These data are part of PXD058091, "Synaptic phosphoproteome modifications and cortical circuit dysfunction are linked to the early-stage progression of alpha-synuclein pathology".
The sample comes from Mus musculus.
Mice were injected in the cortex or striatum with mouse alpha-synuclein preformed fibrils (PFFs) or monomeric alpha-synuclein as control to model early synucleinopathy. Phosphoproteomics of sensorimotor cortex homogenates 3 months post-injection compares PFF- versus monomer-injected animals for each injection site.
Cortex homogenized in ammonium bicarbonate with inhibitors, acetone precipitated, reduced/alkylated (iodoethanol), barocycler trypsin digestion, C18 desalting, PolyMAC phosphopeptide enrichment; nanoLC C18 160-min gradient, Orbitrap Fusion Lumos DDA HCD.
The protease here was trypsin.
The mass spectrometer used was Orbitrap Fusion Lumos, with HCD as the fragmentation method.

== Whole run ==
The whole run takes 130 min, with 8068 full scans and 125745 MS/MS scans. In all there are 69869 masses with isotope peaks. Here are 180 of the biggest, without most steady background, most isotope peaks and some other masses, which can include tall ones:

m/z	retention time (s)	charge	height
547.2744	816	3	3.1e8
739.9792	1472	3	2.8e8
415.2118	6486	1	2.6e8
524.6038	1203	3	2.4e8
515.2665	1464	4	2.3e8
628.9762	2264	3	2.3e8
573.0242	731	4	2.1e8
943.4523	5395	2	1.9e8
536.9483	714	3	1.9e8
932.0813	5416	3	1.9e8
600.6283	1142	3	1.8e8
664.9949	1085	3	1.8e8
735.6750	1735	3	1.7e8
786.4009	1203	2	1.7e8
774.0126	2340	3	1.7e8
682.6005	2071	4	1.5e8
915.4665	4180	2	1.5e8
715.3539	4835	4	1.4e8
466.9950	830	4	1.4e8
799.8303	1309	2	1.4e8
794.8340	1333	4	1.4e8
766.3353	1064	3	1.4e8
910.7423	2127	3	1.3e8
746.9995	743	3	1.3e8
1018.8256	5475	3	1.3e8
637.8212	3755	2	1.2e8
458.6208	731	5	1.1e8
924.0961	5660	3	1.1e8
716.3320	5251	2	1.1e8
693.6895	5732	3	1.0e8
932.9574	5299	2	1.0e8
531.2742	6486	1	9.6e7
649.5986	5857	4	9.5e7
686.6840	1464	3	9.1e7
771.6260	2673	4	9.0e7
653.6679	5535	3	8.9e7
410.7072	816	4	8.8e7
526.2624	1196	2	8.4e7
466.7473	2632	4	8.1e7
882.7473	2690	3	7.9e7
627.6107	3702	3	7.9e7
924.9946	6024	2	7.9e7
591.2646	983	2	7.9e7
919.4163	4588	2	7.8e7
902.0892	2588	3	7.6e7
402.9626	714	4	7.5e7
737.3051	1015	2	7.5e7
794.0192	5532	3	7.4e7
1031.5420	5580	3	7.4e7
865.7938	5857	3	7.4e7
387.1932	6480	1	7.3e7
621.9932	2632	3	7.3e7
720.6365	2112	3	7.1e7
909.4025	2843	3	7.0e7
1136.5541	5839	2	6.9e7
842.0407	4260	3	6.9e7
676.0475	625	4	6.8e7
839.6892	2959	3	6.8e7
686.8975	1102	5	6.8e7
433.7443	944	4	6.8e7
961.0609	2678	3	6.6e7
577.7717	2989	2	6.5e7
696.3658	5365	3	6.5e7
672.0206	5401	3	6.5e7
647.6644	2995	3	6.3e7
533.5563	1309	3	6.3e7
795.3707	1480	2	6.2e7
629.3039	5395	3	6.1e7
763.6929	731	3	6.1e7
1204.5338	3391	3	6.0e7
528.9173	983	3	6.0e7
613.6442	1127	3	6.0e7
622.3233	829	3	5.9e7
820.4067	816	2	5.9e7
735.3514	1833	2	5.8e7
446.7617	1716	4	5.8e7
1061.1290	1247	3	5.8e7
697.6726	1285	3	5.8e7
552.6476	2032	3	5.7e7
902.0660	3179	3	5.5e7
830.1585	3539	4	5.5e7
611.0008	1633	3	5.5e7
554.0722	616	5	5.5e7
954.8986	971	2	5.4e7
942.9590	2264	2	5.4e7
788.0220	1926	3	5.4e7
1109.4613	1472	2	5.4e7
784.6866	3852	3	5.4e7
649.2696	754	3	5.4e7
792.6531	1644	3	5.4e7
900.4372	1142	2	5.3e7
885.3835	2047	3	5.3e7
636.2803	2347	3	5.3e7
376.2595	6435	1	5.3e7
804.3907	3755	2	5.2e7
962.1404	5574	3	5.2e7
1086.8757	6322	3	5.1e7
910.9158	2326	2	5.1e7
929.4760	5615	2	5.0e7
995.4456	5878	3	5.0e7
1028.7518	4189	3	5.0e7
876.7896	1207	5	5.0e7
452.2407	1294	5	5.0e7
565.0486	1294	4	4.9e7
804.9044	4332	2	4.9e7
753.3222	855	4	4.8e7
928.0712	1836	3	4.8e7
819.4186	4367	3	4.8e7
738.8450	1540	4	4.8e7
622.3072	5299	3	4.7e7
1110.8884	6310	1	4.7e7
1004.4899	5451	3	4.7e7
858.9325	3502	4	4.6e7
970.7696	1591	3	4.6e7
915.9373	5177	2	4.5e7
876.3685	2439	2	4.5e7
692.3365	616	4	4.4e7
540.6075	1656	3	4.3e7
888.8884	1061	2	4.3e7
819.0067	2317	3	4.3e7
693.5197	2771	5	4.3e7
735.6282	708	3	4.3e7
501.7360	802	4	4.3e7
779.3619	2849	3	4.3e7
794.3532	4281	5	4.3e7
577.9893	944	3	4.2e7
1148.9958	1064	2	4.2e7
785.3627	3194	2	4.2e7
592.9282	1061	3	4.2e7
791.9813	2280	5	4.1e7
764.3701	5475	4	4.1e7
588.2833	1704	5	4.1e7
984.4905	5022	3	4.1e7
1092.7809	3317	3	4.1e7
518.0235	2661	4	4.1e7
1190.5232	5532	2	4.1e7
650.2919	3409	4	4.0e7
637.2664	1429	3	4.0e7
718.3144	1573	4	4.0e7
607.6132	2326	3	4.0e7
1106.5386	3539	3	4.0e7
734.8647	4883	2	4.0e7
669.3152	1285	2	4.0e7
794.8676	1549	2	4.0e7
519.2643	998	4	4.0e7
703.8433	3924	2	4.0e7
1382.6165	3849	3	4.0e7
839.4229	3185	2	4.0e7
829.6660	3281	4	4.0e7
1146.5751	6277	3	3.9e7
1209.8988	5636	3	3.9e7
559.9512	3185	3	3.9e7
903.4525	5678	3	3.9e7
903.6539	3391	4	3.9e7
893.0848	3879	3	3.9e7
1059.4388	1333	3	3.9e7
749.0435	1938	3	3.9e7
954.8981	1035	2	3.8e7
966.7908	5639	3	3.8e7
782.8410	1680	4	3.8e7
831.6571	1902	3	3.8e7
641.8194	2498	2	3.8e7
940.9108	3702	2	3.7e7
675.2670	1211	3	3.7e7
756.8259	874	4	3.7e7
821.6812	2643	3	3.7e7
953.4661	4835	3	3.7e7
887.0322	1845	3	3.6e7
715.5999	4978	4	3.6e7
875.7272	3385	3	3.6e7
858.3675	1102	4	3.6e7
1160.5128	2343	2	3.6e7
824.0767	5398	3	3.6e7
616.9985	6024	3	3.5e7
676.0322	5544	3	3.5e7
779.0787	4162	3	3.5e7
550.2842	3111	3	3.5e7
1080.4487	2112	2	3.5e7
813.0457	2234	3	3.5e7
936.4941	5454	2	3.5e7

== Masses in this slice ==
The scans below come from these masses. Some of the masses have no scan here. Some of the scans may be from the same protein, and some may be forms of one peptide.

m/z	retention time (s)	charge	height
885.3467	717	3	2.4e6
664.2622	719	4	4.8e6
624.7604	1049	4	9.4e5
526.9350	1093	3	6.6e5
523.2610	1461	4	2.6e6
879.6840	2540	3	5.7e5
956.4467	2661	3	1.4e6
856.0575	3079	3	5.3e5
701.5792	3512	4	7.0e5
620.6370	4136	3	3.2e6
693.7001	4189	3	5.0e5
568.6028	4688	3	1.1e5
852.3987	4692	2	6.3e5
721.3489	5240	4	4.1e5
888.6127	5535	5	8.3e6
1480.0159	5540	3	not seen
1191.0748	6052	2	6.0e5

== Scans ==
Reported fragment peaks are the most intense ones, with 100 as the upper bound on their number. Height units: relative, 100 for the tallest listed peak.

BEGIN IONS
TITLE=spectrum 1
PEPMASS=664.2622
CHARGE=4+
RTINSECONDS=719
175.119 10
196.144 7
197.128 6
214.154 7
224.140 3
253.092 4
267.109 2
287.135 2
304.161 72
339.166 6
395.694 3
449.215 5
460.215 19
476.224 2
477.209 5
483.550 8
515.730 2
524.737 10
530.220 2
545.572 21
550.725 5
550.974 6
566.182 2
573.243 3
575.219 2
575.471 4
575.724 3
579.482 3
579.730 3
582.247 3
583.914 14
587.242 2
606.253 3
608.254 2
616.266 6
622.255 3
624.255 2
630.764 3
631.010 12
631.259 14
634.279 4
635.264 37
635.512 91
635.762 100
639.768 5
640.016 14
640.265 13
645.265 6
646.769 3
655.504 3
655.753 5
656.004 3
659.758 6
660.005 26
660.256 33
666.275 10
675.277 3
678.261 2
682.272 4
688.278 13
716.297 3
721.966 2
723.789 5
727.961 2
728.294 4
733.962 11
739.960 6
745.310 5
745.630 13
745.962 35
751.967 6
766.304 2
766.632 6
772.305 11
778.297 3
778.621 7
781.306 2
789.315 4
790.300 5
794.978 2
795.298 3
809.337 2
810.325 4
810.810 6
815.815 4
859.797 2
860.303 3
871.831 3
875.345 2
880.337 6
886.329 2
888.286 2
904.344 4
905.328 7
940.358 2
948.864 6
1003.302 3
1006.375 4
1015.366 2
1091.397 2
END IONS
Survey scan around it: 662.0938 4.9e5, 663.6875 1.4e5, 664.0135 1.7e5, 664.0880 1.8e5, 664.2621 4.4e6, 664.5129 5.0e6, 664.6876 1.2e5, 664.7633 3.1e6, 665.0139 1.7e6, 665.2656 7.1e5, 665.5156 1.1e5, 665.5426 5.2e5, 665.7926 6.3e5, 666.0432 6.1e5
Ions assigned:
175.119 → y1
304.161 → y2
634.279 → y5
395.694 → y6++
460.215 → y7++
524.737 → y8++
582.247 → y9++
646.769 → y10++
483.550 → y11+++
545.572 → y13+++
583.914 → y14+++
622.255 → y15+++
575.219 → y18++++
287.135 → y2-NH3
530.220 → y4-NH3
616.266 → y5-H2O
515.730 → y8-H2O++
573.243 → y9-H2O++
809.337 → y13-NH3++
224.140 → b2-H2O
339.166 → b3-H2O
476.224 → b4-H2O
477.209 → b4-NH3
606.253 → b5-NH3
1003.302 → b8-NH3
859.797 → b14-NH3++
214.154 → a2
639.768 → p-H3PO4++++
659.758 → p-H2O++++
660.005 → p-NH3++++
575.471 → y18++++ M+1
575.724 → y18++++ M+2
640.016 → p-H3PO4++++ M+1
640.265 → p-H3PO4++++ M+2
660.256 → p-NH3++++ M+1
860.303 → b14-NH3++ M+1
Potential peptides:
1. QLDHES[Phospho]DDADREDEERSQDER [0.99]

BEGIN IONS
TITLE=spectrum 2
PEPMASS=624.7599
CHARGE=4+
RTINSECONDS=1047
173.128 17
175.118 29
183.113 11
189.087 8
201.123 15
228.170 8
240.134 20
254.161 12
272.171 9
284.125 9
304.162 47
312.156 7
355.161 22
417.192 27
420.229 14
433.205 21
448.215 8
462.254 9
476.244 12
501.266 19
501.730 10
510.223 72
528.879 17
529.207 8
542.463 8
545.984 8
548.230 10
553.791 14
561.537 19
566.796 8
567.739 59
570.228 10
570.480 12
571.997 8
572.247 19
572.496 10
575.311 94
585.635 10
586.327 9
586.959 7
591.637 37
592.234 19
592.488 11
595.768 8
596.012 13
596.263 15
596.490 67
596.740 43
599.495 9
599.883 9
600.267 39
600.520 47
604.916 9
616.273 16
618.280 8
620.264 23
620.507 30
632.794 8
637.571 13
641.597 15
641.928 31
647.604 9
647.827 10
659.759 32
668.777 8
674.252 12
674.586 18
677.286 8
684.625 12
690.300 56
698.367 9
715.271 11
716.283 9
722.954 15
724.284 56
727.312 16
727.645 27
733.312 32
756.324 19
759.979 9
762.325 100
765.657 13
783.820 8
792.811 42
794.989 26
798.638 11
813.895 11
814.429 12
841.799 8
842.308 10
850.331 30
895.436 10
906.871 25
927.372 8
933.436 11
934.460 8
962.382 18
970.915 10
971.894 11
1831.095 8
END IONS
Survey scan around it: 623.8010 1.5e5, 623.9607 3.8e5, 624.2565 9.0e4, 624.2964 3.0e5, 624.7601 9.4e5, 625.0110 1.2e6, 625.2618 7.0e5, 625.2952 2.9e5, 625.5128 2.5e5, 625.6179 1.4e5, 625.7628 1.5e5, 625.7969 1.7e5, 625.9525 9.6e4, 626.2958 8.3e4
Ions assigned:
175.118 → y1
304.162 → y2
433.205 → y3
548.230 → y4
677.286 → y5
417.192 → y6++
510.223 → y8++
567.739 → y9++
841.799 → y13++
561.537 → y13+++
599.883 → y14+++
637.571 → y15+++
722.954 → y17+++
794.989 → y19+++
596.490 → y19++++
201.123 → b2
586.327 → b5
814.429 → b7
476.244 → b8++
659.759 → y11-H3PO4++
724.284 → y12-H3PO4++
792.811 → y13-H3PO4++
850.331 → y14-H3PO4++
906.871 → y15-H3PO4++
970.915 → y16-H3PO4++
183.113 → b2-H2O
312.156 → b3-H2O
934.460 → b8-NH3
632.794 → b11-H3PO4++
690.300 → b12-H3PO4++
173.128 → a2
600.267 → p-H3PO4++++
620.264 → p-H2O++++
620.507 → p-NH3++++
596.740 → y19++++ M+1
600.520 → p-H3PO4++++ M+1
Potential peptides:
1. LSEKQLDHES[Phospho]DDADREDEER [0.99]

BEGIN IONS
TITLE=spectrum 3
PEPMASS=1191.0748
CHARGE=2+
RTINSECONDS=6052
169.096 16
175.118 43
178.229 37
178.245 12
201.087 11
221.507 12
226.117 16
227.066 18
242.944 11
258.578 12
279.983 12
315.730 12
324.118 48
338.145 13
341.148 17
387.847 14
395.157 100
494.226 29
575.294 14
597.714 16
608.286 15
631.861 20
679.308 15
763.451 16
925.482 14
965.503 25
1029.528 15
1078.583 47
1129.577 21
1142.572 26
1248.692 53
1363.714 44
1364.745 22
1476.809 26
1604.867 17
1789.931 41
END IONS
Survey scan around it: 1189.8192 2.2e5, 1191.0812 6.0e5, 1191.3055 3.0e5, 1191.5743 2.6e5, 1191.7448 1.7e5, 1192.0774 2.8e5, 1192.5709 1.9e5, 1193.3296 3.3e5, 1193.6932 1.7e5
Ions assigned:
175.118 → y1
763.451 → y6
965.503 → y8
1078.583 → y9
1248.692 → y11
1363.714 → y12
1476.809 → y13
1604.867 → y14
1789.931 → y16
227.066 → b2-H3PO4
324.118 → b3-H3PO4
395.157 → b4-H3PO4
494.226 → b5-H3PO4
679.308 → b7-H3PO4
169.096 → PA internal
201.087 → EA internal
Potential peptides:
1. [Acetyl]-S[Phospho]DPAVNAQLDGIISDFEALKR [0.99]

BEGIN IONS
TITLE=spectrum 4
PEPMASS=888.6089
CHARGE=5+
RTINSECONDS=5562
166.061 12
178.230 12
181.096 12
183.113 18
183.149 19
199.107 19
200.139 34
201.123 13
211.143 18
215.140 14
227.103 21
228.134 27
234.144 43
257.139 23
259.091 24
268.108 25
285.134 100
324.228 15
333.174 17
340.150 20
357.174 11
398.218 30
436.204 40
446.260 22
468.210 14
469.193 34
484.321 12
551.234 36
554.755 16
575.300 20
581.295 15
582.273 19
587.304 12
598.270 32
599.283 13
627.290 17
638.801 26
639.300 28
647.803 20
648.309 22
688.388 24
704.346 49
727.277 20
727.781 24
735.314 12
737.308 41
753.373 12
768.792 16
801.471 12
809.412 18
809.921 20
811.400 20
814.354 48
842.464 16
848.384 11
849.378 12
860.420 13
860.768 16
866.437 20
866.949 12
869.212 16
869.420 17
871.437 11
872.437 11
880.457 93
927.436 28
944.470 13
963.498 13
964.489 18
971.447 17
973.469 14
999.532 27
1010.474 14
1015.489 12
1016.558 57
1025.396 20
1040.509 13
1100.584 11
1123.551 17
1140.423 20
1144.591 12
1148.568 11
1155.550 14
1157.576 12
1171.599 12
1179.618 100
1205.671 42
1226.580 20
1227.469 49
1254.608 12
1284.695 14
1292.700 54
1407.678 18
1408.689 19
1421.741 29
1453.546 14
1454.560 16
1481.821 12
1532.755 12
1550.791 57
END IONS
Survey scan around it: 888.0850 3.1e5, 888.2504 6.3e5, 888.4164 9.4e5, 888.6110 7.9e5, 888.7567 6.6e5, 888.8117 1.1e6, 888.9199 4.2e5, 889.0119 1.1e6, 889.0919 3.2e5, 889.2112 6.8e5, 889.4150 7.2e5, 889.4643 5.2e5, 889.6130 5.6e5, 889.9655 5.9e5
Ions assigned:
234.144 → y2
436.204 → y4
551.234 → y5
737.308 → y6
1025.396 → y8
1140.423 → y9
1227.469 → y10
1453.546 → y12
727.277 → y12++
285.134 → b2
398.218 → b3
627.290 → b5
811.400 → b7
971.447 → b8
554.755 → b9++
598.270 → b10++
647.803 → b11++
1407.678 → b12
704.346 → b12++
809.412 → b14++
768.792 → y13-H3PO4++
638.801 → b11-H2O++
639.300 → b11-NH3++
1532.755 → b27-H2O++
257.139 → a2
324.228 → LPL internal
648.309 → b11++ M+1
727.781 → y12++ M+1
809.921 → b14++ M+1
1408.689 → b12 M+1
1454.560 → y12 M+1
Potential peptides:
1. FHLNDLAC[Carbamidomethyl]HSVLPLLLTSSHHNALLT[Phospho]PESDC[Carbamidomethyl]QWDSDSK isolated at M+1 [0.45]
2. FHLNDLAC[Carbamidomethyl]HSVLPLLLT[Phospho]SSHHNALLTPESDC[Carbamidomethyl]QWDSDSK isolated at M+1 [0.15]
3. FHLNDLAC[Carbamidomethyl]HSVLPLLLTS[Phospho]SHHNALLTPESDC[Carbamidomethyl]QWDSDSK isolated at M+1 [0.15]
4. FHLNDLAC[Carbamidomethyl]HSVLPLLLTSS[Phospho]HHN[Deamidated]ALLTPESDC[Carbamidomethyl]QWDSDSK [0.10]

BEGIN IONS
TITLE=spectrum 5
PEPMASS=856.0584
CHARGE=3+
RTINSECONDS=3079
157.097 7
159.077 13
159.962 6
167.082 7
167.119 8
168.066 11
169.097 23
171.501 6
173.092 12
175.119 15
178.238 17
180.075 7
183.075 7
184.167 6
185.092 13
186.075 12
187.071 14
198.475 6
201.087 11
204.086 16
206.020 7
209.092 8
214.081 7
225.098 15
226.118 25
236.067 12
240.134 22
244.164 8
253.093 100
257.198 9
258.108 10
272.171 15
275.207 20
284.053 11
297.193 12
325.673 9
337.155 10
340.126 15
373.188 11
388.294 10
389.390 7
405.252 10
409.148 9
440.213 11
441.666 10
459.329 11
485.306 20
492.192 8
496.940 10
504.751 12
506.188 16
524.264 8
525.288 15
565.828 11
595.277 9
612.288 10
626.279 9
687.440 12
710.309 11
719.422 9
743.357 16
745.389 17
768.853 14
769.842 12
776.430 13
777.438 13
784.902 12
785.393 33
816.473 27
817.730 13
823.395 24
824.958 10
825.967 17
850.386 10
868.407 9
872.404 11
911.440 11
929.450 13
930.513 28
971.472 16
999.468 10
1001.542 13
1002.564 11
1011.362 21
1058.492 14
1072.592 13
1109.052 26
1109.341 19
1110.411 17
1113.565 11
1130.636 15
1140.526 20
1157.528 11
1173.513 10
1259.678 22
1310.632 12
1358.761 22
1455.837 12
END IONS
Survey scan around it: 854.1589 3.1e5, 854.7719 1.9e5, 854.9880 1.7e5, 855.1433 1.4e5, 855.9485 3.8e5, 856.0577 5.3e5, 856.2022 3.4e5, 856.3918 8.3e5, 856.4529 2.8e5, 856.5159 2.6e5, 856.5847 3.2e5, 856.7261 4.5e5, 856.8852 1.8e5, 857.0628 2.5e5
Ions assigned:
275.207 → y2
388.294 → y3
459.329 → y4
687.440 → y6
816.473 → y7
1130.636 → y10
565.828 → y10++
1259.678 → y11
1358.761 → y12
1157.528 → y20++
253.093 → b2
340.126 → b3
1109.341 → b9
257.198 → y2-H2O
409.148 → b4-H3PO4
441.666 → b8-H3PO4++
1011.362 → b9-H3PO4
506.188 → b9-H3PO4++
1110.411 → b10-H3PO4
225.098 → a2
823.395 → p-H3PO4+++
850.386 → p-NH3+++
Potential peptides:
1. DHSS[Phospho]QSEEEVVEGEKEVEALKK [0.60]
2. DHSSQS[Phospho]EEEVVEGEKEVEALKK [0.30]
3. DHS[Phospho]SQSEEEVVEGEKEVEALKK [0.05]

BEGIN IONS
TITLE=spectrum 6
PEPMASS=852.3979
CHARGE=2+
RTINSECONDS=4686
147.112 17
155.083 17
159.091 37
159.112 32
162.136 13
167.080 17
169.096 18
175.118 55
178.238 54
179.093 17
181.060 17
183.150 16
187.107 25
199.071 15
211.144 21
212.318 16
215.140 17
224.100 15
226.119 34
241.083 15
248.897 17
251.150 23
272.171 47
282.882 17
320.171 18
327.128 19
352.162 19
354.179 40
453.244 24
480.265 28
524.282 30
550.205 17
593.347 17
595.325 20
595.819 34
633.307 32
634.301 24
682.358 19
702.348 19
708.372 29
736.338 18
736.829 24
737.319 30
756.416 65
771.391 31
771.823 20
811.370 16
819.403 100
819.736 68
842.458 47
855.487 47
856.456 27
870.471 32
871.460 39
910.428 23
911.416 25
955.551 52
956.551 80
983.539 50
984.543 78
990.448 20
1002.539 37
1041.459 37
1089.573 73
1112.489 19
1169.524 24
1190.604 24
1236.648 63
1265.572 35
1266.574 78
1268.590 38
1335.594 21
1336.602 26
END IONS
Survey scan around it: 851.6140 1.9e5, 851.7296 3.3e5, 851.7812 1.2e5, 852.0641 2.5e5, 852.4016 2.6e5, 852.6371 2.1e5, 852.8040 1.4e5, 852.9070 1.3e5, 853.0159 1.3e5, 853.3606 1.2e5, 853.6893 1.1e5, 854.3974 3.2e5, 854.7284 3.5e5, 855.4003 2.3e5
Ions assigned:
175.118 → y1
272.171 → y2
480.265 → y4
593.347 → y5
756.416 → y6
855.487 → y7
1002.539 → y8
1089.573 → y9
1236.648 → y10
Potential peptides:
1. AS[Phospho]TQFSFVYLAHPR [0.70]
2. AST[Phospho]QFSFVYLAHPR [0.25]

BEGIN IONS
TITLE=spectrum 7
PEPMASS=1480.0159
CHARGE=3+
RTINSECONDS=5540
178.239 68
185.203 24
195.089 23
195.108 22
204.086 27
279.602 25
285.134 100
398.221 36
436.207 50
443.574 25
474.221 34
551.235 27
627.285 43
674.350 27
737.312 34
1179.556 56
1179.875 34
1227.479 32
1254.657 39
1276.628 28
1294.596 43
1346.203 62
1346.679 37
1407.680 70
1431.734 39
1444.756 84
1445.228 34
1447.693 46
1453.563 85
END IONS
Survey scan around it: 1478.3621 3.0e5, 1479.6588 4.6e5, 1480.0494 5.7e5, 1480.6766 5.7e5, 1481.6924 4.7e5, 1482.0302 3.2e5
Ions assigned:
436.207 → y4
551.235 → y5
737.312 → y6
1227.479 → y10
1453.563 → y12
285.134 → b2
398.221 → b3
627.285 → b5
1294.596 → b11
1407.680 → b12
1346.203 → b24++
Potential peptides:
1. FHLNDLAC[Carbamidomethyl]HSVLPLLLTSSHHNALLT[Phospho]PESDC[Carbamidomethyl]QWDSDSK [0.80]

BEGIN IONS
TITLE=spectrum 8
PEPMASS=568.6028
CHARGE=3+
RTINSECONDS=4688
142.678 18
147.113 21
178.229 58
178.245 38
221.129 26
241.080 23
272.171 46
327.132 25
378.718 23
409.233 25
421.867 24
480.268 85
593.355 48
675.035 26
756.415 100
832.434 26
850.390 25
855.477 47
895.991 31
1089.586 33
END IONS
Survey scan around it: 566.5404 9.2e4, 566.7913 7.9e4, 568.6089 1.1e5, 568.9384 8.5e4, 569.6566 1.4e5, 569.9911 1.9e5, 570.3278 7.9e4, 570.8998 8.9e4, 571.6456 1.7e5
Ions assigned:
272.171 → y2
409.233 → y3
480.268 → y4
593.355 → y5
756.415 → y6
378.718 → y6++
855.477 → y7
1089.586 → y9
Potential peptides:
1. AS[Phospho]TQFSFVYLAHPR [0.55]
2. AST[Phospho]QFSFVYLAHPR [0.40]

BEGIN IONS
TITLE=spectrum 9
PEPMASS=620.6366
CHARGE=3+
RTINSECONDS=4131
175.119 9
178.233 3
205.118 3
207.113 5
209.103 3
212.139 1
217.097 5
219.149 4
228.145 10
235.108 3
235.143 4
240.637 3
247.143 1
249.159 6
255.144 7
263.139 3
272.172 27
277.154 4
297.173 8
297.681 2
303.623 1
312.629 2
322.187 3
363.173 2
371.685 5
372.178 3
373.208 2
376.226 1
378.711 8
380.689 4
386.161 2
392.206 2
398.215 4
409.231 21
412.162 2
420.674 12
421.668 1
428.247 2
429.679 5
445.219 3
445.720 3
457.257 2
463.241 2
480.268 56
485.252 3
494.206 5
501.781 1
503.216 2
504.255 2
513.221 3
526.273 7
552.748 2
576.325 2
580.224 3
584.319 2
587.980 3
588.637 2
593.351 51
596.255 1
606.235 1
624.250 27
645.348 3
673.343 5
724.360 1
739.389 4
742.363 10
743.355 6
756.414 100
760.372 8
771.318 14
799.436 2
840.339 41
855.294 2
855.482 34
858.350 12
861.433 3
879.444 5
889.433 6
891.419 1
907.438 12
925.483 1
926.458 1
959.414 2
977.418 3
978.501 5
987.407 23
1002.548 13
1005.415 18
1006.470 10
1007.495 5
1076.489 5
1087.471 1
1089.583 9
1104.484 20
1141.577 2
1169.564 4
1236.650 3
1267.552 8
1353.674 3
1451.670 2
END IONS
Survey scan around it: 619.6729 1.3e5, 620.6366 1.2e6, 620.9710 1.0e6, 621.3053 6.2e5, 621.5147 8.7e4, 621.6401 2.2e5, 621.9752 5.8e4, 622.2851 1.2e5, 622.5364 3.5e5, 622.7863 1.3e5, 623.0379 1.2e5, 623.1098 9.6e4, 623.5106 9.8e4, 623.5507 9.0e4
Ions assigned:
175.119 → y1
272.172 → y2
409.231 → y3
205.118 → y3++
480.268 → y4
240.637 → y4++
593.351 → y5
756.414 → y6
378.711 → y6++
855.482 → y7
428.247 → y7++
1002.548 → y8
501.781 → y8++
1089.583 → y9
1236.650 → y10
228.145 → b2
624.250 → b5
312.629 → b5++
771.318 → b6
386.161 → b6++
858.350 → b7
429.679 → b7++
1005.415 → b8
503.216 → b8++
1104.484 → b9
552.748 → b9++
1267.552 → b10
1451.670 → b12
255.144 → y2-NH3
392.206 → y3-NH3
463.241 → y4-NH3
576.325 → y5-NH3
739.389 → y6-NH3
398.215 → b4-H3PO4
526.273 → b5-H3PO4
606.235 → b5-H2O
303.623 → b5-H2O++
673.343 → b6-H3PO4
760.372 → b7-H3PO4
840.339 → b7-H2O
380.689 → b7-H3PO4++
420.674 → b7-H2O++
907.438 → b8-H3PO4
987.407 → b8-H2O
494.206 → b8-H2O++
1169.564 → b10-H3PO4
596.255 → a5
977.418 → a8
1076.489 → a9
587.980 → p-H3PO4+++
207.113 → FS-CO internal
209.103 → AH internal
217.097 → FS-H2O internal
219.149 → FV-CO internal
235.108 → FS internal
235.143 → VY-CO internal
247.143 → FV internal
249.159 → YL-CO internal
263.139 → VY internal
277.154 → YL internal
322.187 → LAH internal
485.252 → YLAH internal
Potential peptides:
1. RAS[Phospho]TQFSFVYLAHPR [0.80]
2. RAST[Phospho]QFSFVYLAHPR [0.20]

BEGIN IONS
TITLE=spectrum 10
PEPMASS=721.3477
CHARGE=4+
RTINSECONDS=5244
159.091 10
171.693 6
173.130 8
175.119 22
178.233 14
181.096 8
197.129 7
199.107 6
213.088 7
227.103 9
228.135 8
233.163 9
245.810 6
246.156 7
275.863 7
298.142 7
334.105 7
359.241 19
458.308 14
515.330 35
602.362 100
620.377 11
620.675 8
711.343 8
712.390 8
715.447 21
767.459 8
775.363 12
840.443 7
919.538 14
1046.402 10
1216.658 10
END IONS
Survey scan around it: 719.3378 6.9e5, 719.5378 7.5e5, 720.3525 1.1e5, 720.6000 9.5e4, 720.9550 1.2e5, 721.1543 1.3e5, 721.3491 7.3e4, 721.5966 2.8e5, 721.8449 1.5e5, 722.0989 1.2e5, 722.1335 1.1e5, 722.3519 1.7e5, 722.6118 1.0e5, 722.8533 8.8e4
Ions assigned:
175.119 → y1
246.156 → y2
359.241 → y3
458.308 → y4
515.330 → y5
602.362 → y6
715.447 → y7
1046.402 → b8
227.103 → b2-NH3
181.096 → PT-H2O internal
199.107 → PT internal
620.377 → PPKPTV internal
159.091 → Imm-W
Potential peptides:
1. DKDDQEWESTS[Phospho]PPKPTVFISGVIAR [0.55]
2. DKDDQEWESTSPPKPT[Phospho]VFISGVIAR [0.10]
3. DKDDQEWES[Phospho]TSPPKPTVFISGVIAR [0.10]
4. DKDDQEWEST[Phospho]SPPKPTVFISGVIAR [0.10]

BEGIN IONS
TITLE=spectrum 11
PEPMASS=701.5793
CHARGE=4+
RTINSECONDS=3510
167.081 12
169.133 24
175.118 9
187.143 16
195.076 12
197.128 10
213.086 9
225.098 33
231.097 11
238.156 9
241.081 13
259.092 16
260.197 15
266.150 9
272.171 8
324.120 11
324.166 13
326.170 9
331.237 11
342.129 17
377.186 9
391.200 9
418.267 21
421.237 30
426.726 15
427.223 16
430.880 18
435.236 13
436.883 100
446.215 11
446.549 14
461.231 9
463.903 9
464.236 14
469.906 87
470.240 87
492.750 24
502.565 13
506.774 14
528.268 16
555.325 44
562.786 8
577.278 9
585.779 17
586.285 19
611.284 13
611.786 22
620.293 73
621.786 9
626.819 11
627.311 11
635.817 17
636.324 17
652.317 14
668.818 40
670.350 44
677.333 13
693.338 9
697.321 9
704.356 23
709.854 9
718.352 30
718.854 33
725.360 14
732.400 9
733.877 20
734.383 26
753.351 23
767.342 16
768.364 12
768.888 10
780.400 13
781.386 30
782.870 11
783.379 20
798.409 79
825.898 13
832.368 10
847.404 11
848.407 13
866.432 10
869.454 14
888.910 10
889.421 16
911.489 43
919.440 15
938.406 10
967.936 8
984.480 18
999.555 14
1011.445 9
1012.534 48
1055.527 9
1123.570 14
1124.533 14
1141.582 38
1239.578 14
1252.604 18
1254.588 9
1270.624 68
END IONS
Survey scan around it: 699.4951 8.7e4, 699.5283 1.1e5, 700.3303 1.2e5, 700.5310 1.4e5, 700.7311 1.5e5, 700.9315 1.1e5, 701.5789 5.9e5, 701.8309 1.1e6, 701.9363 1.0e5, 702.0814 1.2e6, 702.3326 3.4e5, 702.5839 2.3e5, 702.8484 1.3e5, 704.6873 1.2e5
Ions assigned:
260.197 → y2
331.237 → y3
418.267 → y4
555.325 → y5
670.350 → y6
798.409 → y7
911.489 → y8
1012.534 → y9
506.774 → y9++
1141.582 → y10
1270.624 → y11
635.817 → y11++
733.877 → y13++
967.936 → y17++
889.421 → y24+++
225.098 → b2
324.166 → b3
869.454 → b8
435.236 → b8++
984.480 → b9
492.750 → b9++
1055.527 → b10
528.268 → b10++
585.779 → b11++
767.342 → b14++
780.400 → y7-H2O
781.386 → y7-NH3
391.200 → y7-NH3++
1123.570 → y10-H2O
562.786 → y10-NH3++
1252.604 → y11-H2O
626.819 → y11-H2O++
627.311 → y11-NH3++
725.360 → y13-NH3++
825.898 → y15-H3PO4++
377.186 → b7-NH3++
426.726 → b8-NH3++
1239.578 → b12-H3PO4
620.293 → b12-H3PO4++
668.818 → b13-H3PO4++
718.352 → b14-H3PO4++
782.870 → b15-H3PO4++
847.404 → b16-H3PO4++
938.406 → b17-NH3++
697.321 → p-NH3++++
169.133 → PV-CO internal
197.128 → PV internal
213.086 → ET-H2O internal
231.097 → ET internal
241.081 → EE-H2O internal
259.092 → EE internal
326.170 → PVE internal
586.285 → b11++ M+1
636.324 → y11++ M+1
718.854 → b14-H3PO4++ M+1
734.383 → y13++ M+1
Potential peptides:
1. HSVKFGNVDADS[Phospho]PVEETIQDHSALK [0.99]

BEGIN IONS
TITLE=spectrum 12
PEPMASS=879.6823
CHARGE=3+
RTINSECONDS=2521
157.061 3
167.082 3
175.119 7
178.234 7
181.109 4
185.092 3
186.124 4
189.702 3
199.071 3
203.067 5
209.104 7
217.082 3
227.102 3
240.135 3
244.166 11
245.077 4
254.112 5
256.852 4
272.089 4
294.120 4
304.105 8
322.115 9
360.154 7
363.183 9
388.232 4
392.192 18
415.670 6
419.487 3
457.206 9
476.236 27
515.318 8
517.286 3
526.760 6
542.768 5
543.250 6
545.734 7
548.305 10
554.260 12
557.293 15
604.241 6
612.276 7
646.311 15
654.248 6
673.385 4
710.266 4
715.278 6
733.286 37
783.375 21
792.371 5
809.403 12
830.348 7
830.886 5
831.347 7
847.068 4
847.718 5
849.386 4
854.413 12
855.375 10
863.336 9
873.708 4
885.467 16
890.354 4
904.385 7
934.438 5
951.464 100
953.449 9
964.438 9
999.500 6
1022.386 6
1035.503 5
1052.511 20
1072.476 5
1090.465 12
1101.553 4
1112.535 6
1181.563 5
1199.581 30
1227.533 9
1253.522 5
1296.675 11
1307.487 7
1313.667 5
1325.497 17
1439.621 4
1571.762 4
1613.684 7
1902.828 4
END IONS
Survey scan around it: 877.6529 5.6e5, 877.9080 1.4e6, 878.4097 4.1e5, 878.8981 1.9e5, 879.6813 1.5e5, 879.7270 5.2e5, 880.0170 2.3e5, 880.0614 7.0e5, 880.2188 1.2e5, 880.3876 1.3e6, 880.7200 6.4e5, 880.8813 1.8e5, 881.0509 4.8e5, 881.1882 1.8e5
Ions assigned:
363.183 → y3
548.305 → y5
792.371 → y7
964.438 → y9
604.241 → b5
733.286 → b6
830.348 → b7
415.670 → b7++
646.311 → y6-NH3
1090.465 → y11-H3PO4
545.734 → y11-H3PO4++
1253.522 → y12-H3PO4
855.375 → y16-H3PO4++
715.278 → b6-H2O
831.347 → b7 M+1
Potential peptides:
1. KNDMDEPPPFDYGS[Phospho]GDEDGKSEK [0.90]

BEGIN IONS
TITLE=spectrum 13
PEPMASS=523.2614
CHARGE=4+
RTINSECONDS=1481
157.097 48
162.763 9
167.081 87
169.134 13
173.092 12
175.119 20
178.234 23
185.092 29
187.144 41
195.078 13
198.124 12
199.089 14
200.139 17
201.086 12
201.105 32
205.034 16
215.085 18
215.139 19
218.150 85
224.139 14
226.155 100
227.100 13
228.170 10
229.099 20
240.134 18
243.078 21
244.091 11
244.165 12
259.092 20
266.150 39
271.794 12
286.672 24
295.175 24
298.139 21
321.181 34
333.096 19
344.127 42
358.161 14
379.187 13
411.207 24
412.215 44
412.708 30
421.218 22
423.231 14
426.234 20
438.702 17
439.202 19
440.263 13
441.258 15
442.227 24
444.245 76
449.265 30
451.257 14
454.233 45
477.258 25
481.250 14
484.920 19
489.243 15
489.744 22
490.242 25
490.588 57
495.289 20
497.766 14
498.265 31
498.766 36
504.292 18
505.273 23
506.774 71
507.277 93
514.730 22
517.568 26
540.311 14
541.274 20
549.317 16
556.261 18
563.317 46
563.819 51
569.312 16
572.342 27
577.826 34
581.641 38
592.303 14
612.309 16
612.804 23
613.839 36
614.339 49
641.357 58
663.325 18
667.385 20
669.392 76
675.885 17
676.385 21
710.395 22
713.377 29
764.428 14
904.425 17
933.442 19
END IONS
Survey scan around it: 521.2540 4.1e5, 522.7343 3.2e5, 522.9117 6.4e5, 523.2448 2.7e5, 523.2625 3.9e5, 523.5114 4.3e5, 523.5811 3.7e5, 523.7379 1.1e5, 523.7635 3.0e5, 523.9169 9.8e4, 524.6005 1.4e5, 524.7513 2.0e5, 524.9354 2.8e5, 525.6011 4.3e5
Ions assigned: no assignments
Potential peptides: unknown

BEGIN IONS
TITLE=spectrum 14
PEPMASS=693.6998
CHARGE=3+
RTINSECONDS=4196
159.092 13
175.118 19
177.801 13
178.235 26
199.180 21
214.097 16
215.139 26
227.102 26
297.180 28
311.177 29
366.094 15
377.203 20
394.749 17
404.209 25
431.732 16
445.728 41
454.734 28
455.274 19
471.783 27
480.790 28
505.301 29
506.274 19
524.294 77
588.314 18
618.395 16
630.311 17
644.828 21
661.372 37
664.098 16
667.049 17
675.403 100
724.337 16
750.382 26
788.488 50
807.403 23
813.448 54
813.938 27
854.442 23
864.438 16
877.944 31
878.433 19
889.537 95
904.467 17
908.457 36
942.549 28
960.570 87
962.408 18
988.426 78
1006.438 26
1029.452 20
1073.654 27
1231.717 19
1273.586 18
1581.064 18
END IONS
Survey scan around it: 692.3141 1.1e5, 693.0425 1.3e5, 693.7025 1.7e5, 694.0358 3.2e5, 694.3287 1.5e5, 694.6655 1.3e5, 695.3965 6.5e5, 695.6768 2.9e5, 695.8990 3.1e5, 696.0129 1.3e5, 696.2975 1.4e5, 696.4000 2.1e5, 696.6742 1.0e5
Ions assigned:
377.203 → y3
505.301 → y4
675.403 → y6
788.488 → y7
394.749 → y7++
889.537 → y8
960.570 → y9
480.790 → y9++
1073.654 → y10
1231.717 → y12
455.274 → b4
1006.438 → b9
942.549 → y9-H2O
471.783 → y9-H2O++
524.294 → b5-H3PO4
311.177 → b6-H3PO4++
750.382 → b7-H3PO4
807.403 → b8-H3PO4
404.209 → b8-H3PO4++
908.457 → b9-H3PO4
988.426 → b9-H2O
454.734 → b9-H3PO4++
1273.586 → b12-H2O
215.139 → TL internal
227.102 → PE internal
Potential peptides:
1. RNLAS[Phospho]PEGTLATLGLKTEK [0.99]

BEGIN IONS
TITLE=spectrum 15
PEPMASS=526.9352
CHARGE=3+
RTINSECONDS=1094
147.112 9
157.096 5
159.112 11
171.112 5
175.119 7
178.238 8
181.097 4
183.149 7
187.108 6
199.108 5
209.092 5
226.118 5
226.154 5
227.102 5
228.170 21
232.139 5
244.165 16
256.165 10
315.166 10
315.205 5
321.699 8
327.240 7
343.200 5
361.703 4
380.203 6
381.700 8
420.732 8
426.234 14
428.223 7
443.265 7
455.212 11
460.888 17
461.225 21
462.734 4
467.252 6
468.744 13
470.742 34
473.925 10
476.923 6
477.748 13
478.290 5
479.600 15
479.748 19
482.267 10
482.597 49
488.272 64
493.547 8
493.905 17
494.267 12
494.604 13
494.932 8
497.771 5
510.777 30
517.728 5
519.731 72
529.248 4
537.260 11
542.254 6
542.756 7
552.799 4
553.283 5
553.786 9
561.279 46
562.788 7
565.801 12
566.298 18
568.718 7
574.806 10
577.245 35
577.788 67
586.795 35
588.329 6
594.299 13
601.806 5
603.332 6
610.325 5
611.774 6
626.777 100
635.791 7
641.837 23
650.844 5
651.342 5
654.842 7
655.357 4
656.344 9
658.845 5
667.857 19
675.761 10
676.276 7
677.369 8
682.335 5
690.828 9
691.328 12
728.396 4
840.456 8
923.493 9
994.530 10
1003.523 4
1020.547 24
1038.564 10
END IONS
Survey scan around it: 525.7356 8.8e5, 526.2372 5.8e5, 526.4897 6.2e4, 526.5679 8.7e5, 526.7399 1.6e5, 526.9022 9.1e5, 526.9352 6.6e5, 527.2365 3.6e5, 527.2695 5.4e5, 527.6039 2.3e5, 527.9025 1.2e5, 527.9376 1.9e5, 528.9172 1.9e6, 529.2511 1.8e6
Ions assigned:
147.112 → y1
244.165 → y2
321.699 → y5++
682.335 → y11++
315.205 → b3
443.265 → b4
611.774 → b10++
226.154 → y2-H2O
840.456 → y7-H3PO4
420.732 → y7-H3PO4++
1038.564 → y9-H3PO4
199.108 → b2-NH3
426.234 → b4-NH3
562.788 → b10-H3PO4++
667.857 → b12-H3PO4++
494.267 → p-H3PO4+++
494.604 → p-H3PO4+++ M+1
Potential peptides:
1. KSVQPTS[Phospho]EERIPK [0.85]

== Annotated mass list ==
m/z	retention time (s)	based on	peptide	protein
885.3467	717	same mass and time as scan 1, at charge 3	QLDHES[Phospho]DDADREDEERSQDER	Dmxl2
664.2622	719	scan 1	QLDHES[Phospho]DDADREDEERSQDER	Dmxl2
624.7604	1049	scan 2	LSEKQLDHES[Phospho]DDADREDEER	Dmxl2
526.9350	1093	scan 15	KSVQPTS[Phospho]EERIPK	Septin9 (or a close relative)
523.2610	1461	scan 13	no label	-
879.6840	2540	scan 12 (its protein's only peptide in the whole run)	KNDMDEPPPFDYGS[Phospho]GDEDGKSEK	Chd5 (rests on one peptide)
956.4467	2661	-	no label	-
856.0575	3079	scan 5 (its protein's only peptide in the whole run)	DHSS[Phospho]QSEEEVVEGEKEVEALKK (site uncertain)	Bnip3l (rests on one peptide)
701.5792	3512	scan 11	HSVKFGNVDADS[Phospho]PVEETIQDHSALK	Dmxl2
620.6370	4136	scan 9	RAS[Phospho]TQFSFVYLAHPR (site uncertain)	Dmxl2
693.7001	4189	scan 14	RNLAS[Phospho]PEGTLATLGLKTEK	Dmxl2
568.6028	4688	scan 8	AS[Phospho]TQFSFVYLAHPR (site uncertain)	Dmxl2
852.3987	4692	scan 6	AS[Phospho]TQFSFVYLAHPR (site uncertain)	Dmxl2
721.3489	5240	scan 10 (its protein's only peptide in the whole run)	DKDDQEWESTS[Phospho]PPKPTVFISGVIAR (site uncertain)	Dap (rests on one peptide)
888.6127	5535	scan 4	FHLNDLAC[Carbamidomethyl]HSVLPLLLTSSHHNALLT[Phospho]PESDC[Carbamidomethyl]QWDSDSK isolated at M+1 (modification uncertain)	Dmxl2
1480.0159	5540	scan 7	FHLNDLAC[Carbamidomethyl]HSVLPLLLTSSHHNALLT[Phospho]PESDC[Carbamidomethyl]QWDSDSK (uncertain)	Dmxl2, if the peptide is right
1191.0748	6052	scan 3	[Acetyl]-S[Phospho]DPAVNAQLDGIISDFEALKR	Septin9

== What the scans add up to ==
- Scans 1, 2, 4, 6, 8, 9, 11 and 14: 7 peptides of DmX-like protein 2 (Dmxl2, Q8BPN8). These scans cover residues 219-233, 414-438, 650-687, 1277-1301 and 1852-1870 of its 3032 residues. Scan 7 may belong here too.
- Scans 3 and 15: 2 peptides of Isoform 3 of Septin-9 (Septin9, Q80UG5-3). These scans cover residues 2-22 and 317-329 of its 576 residues. 1 of the peptides could also come from a close relative.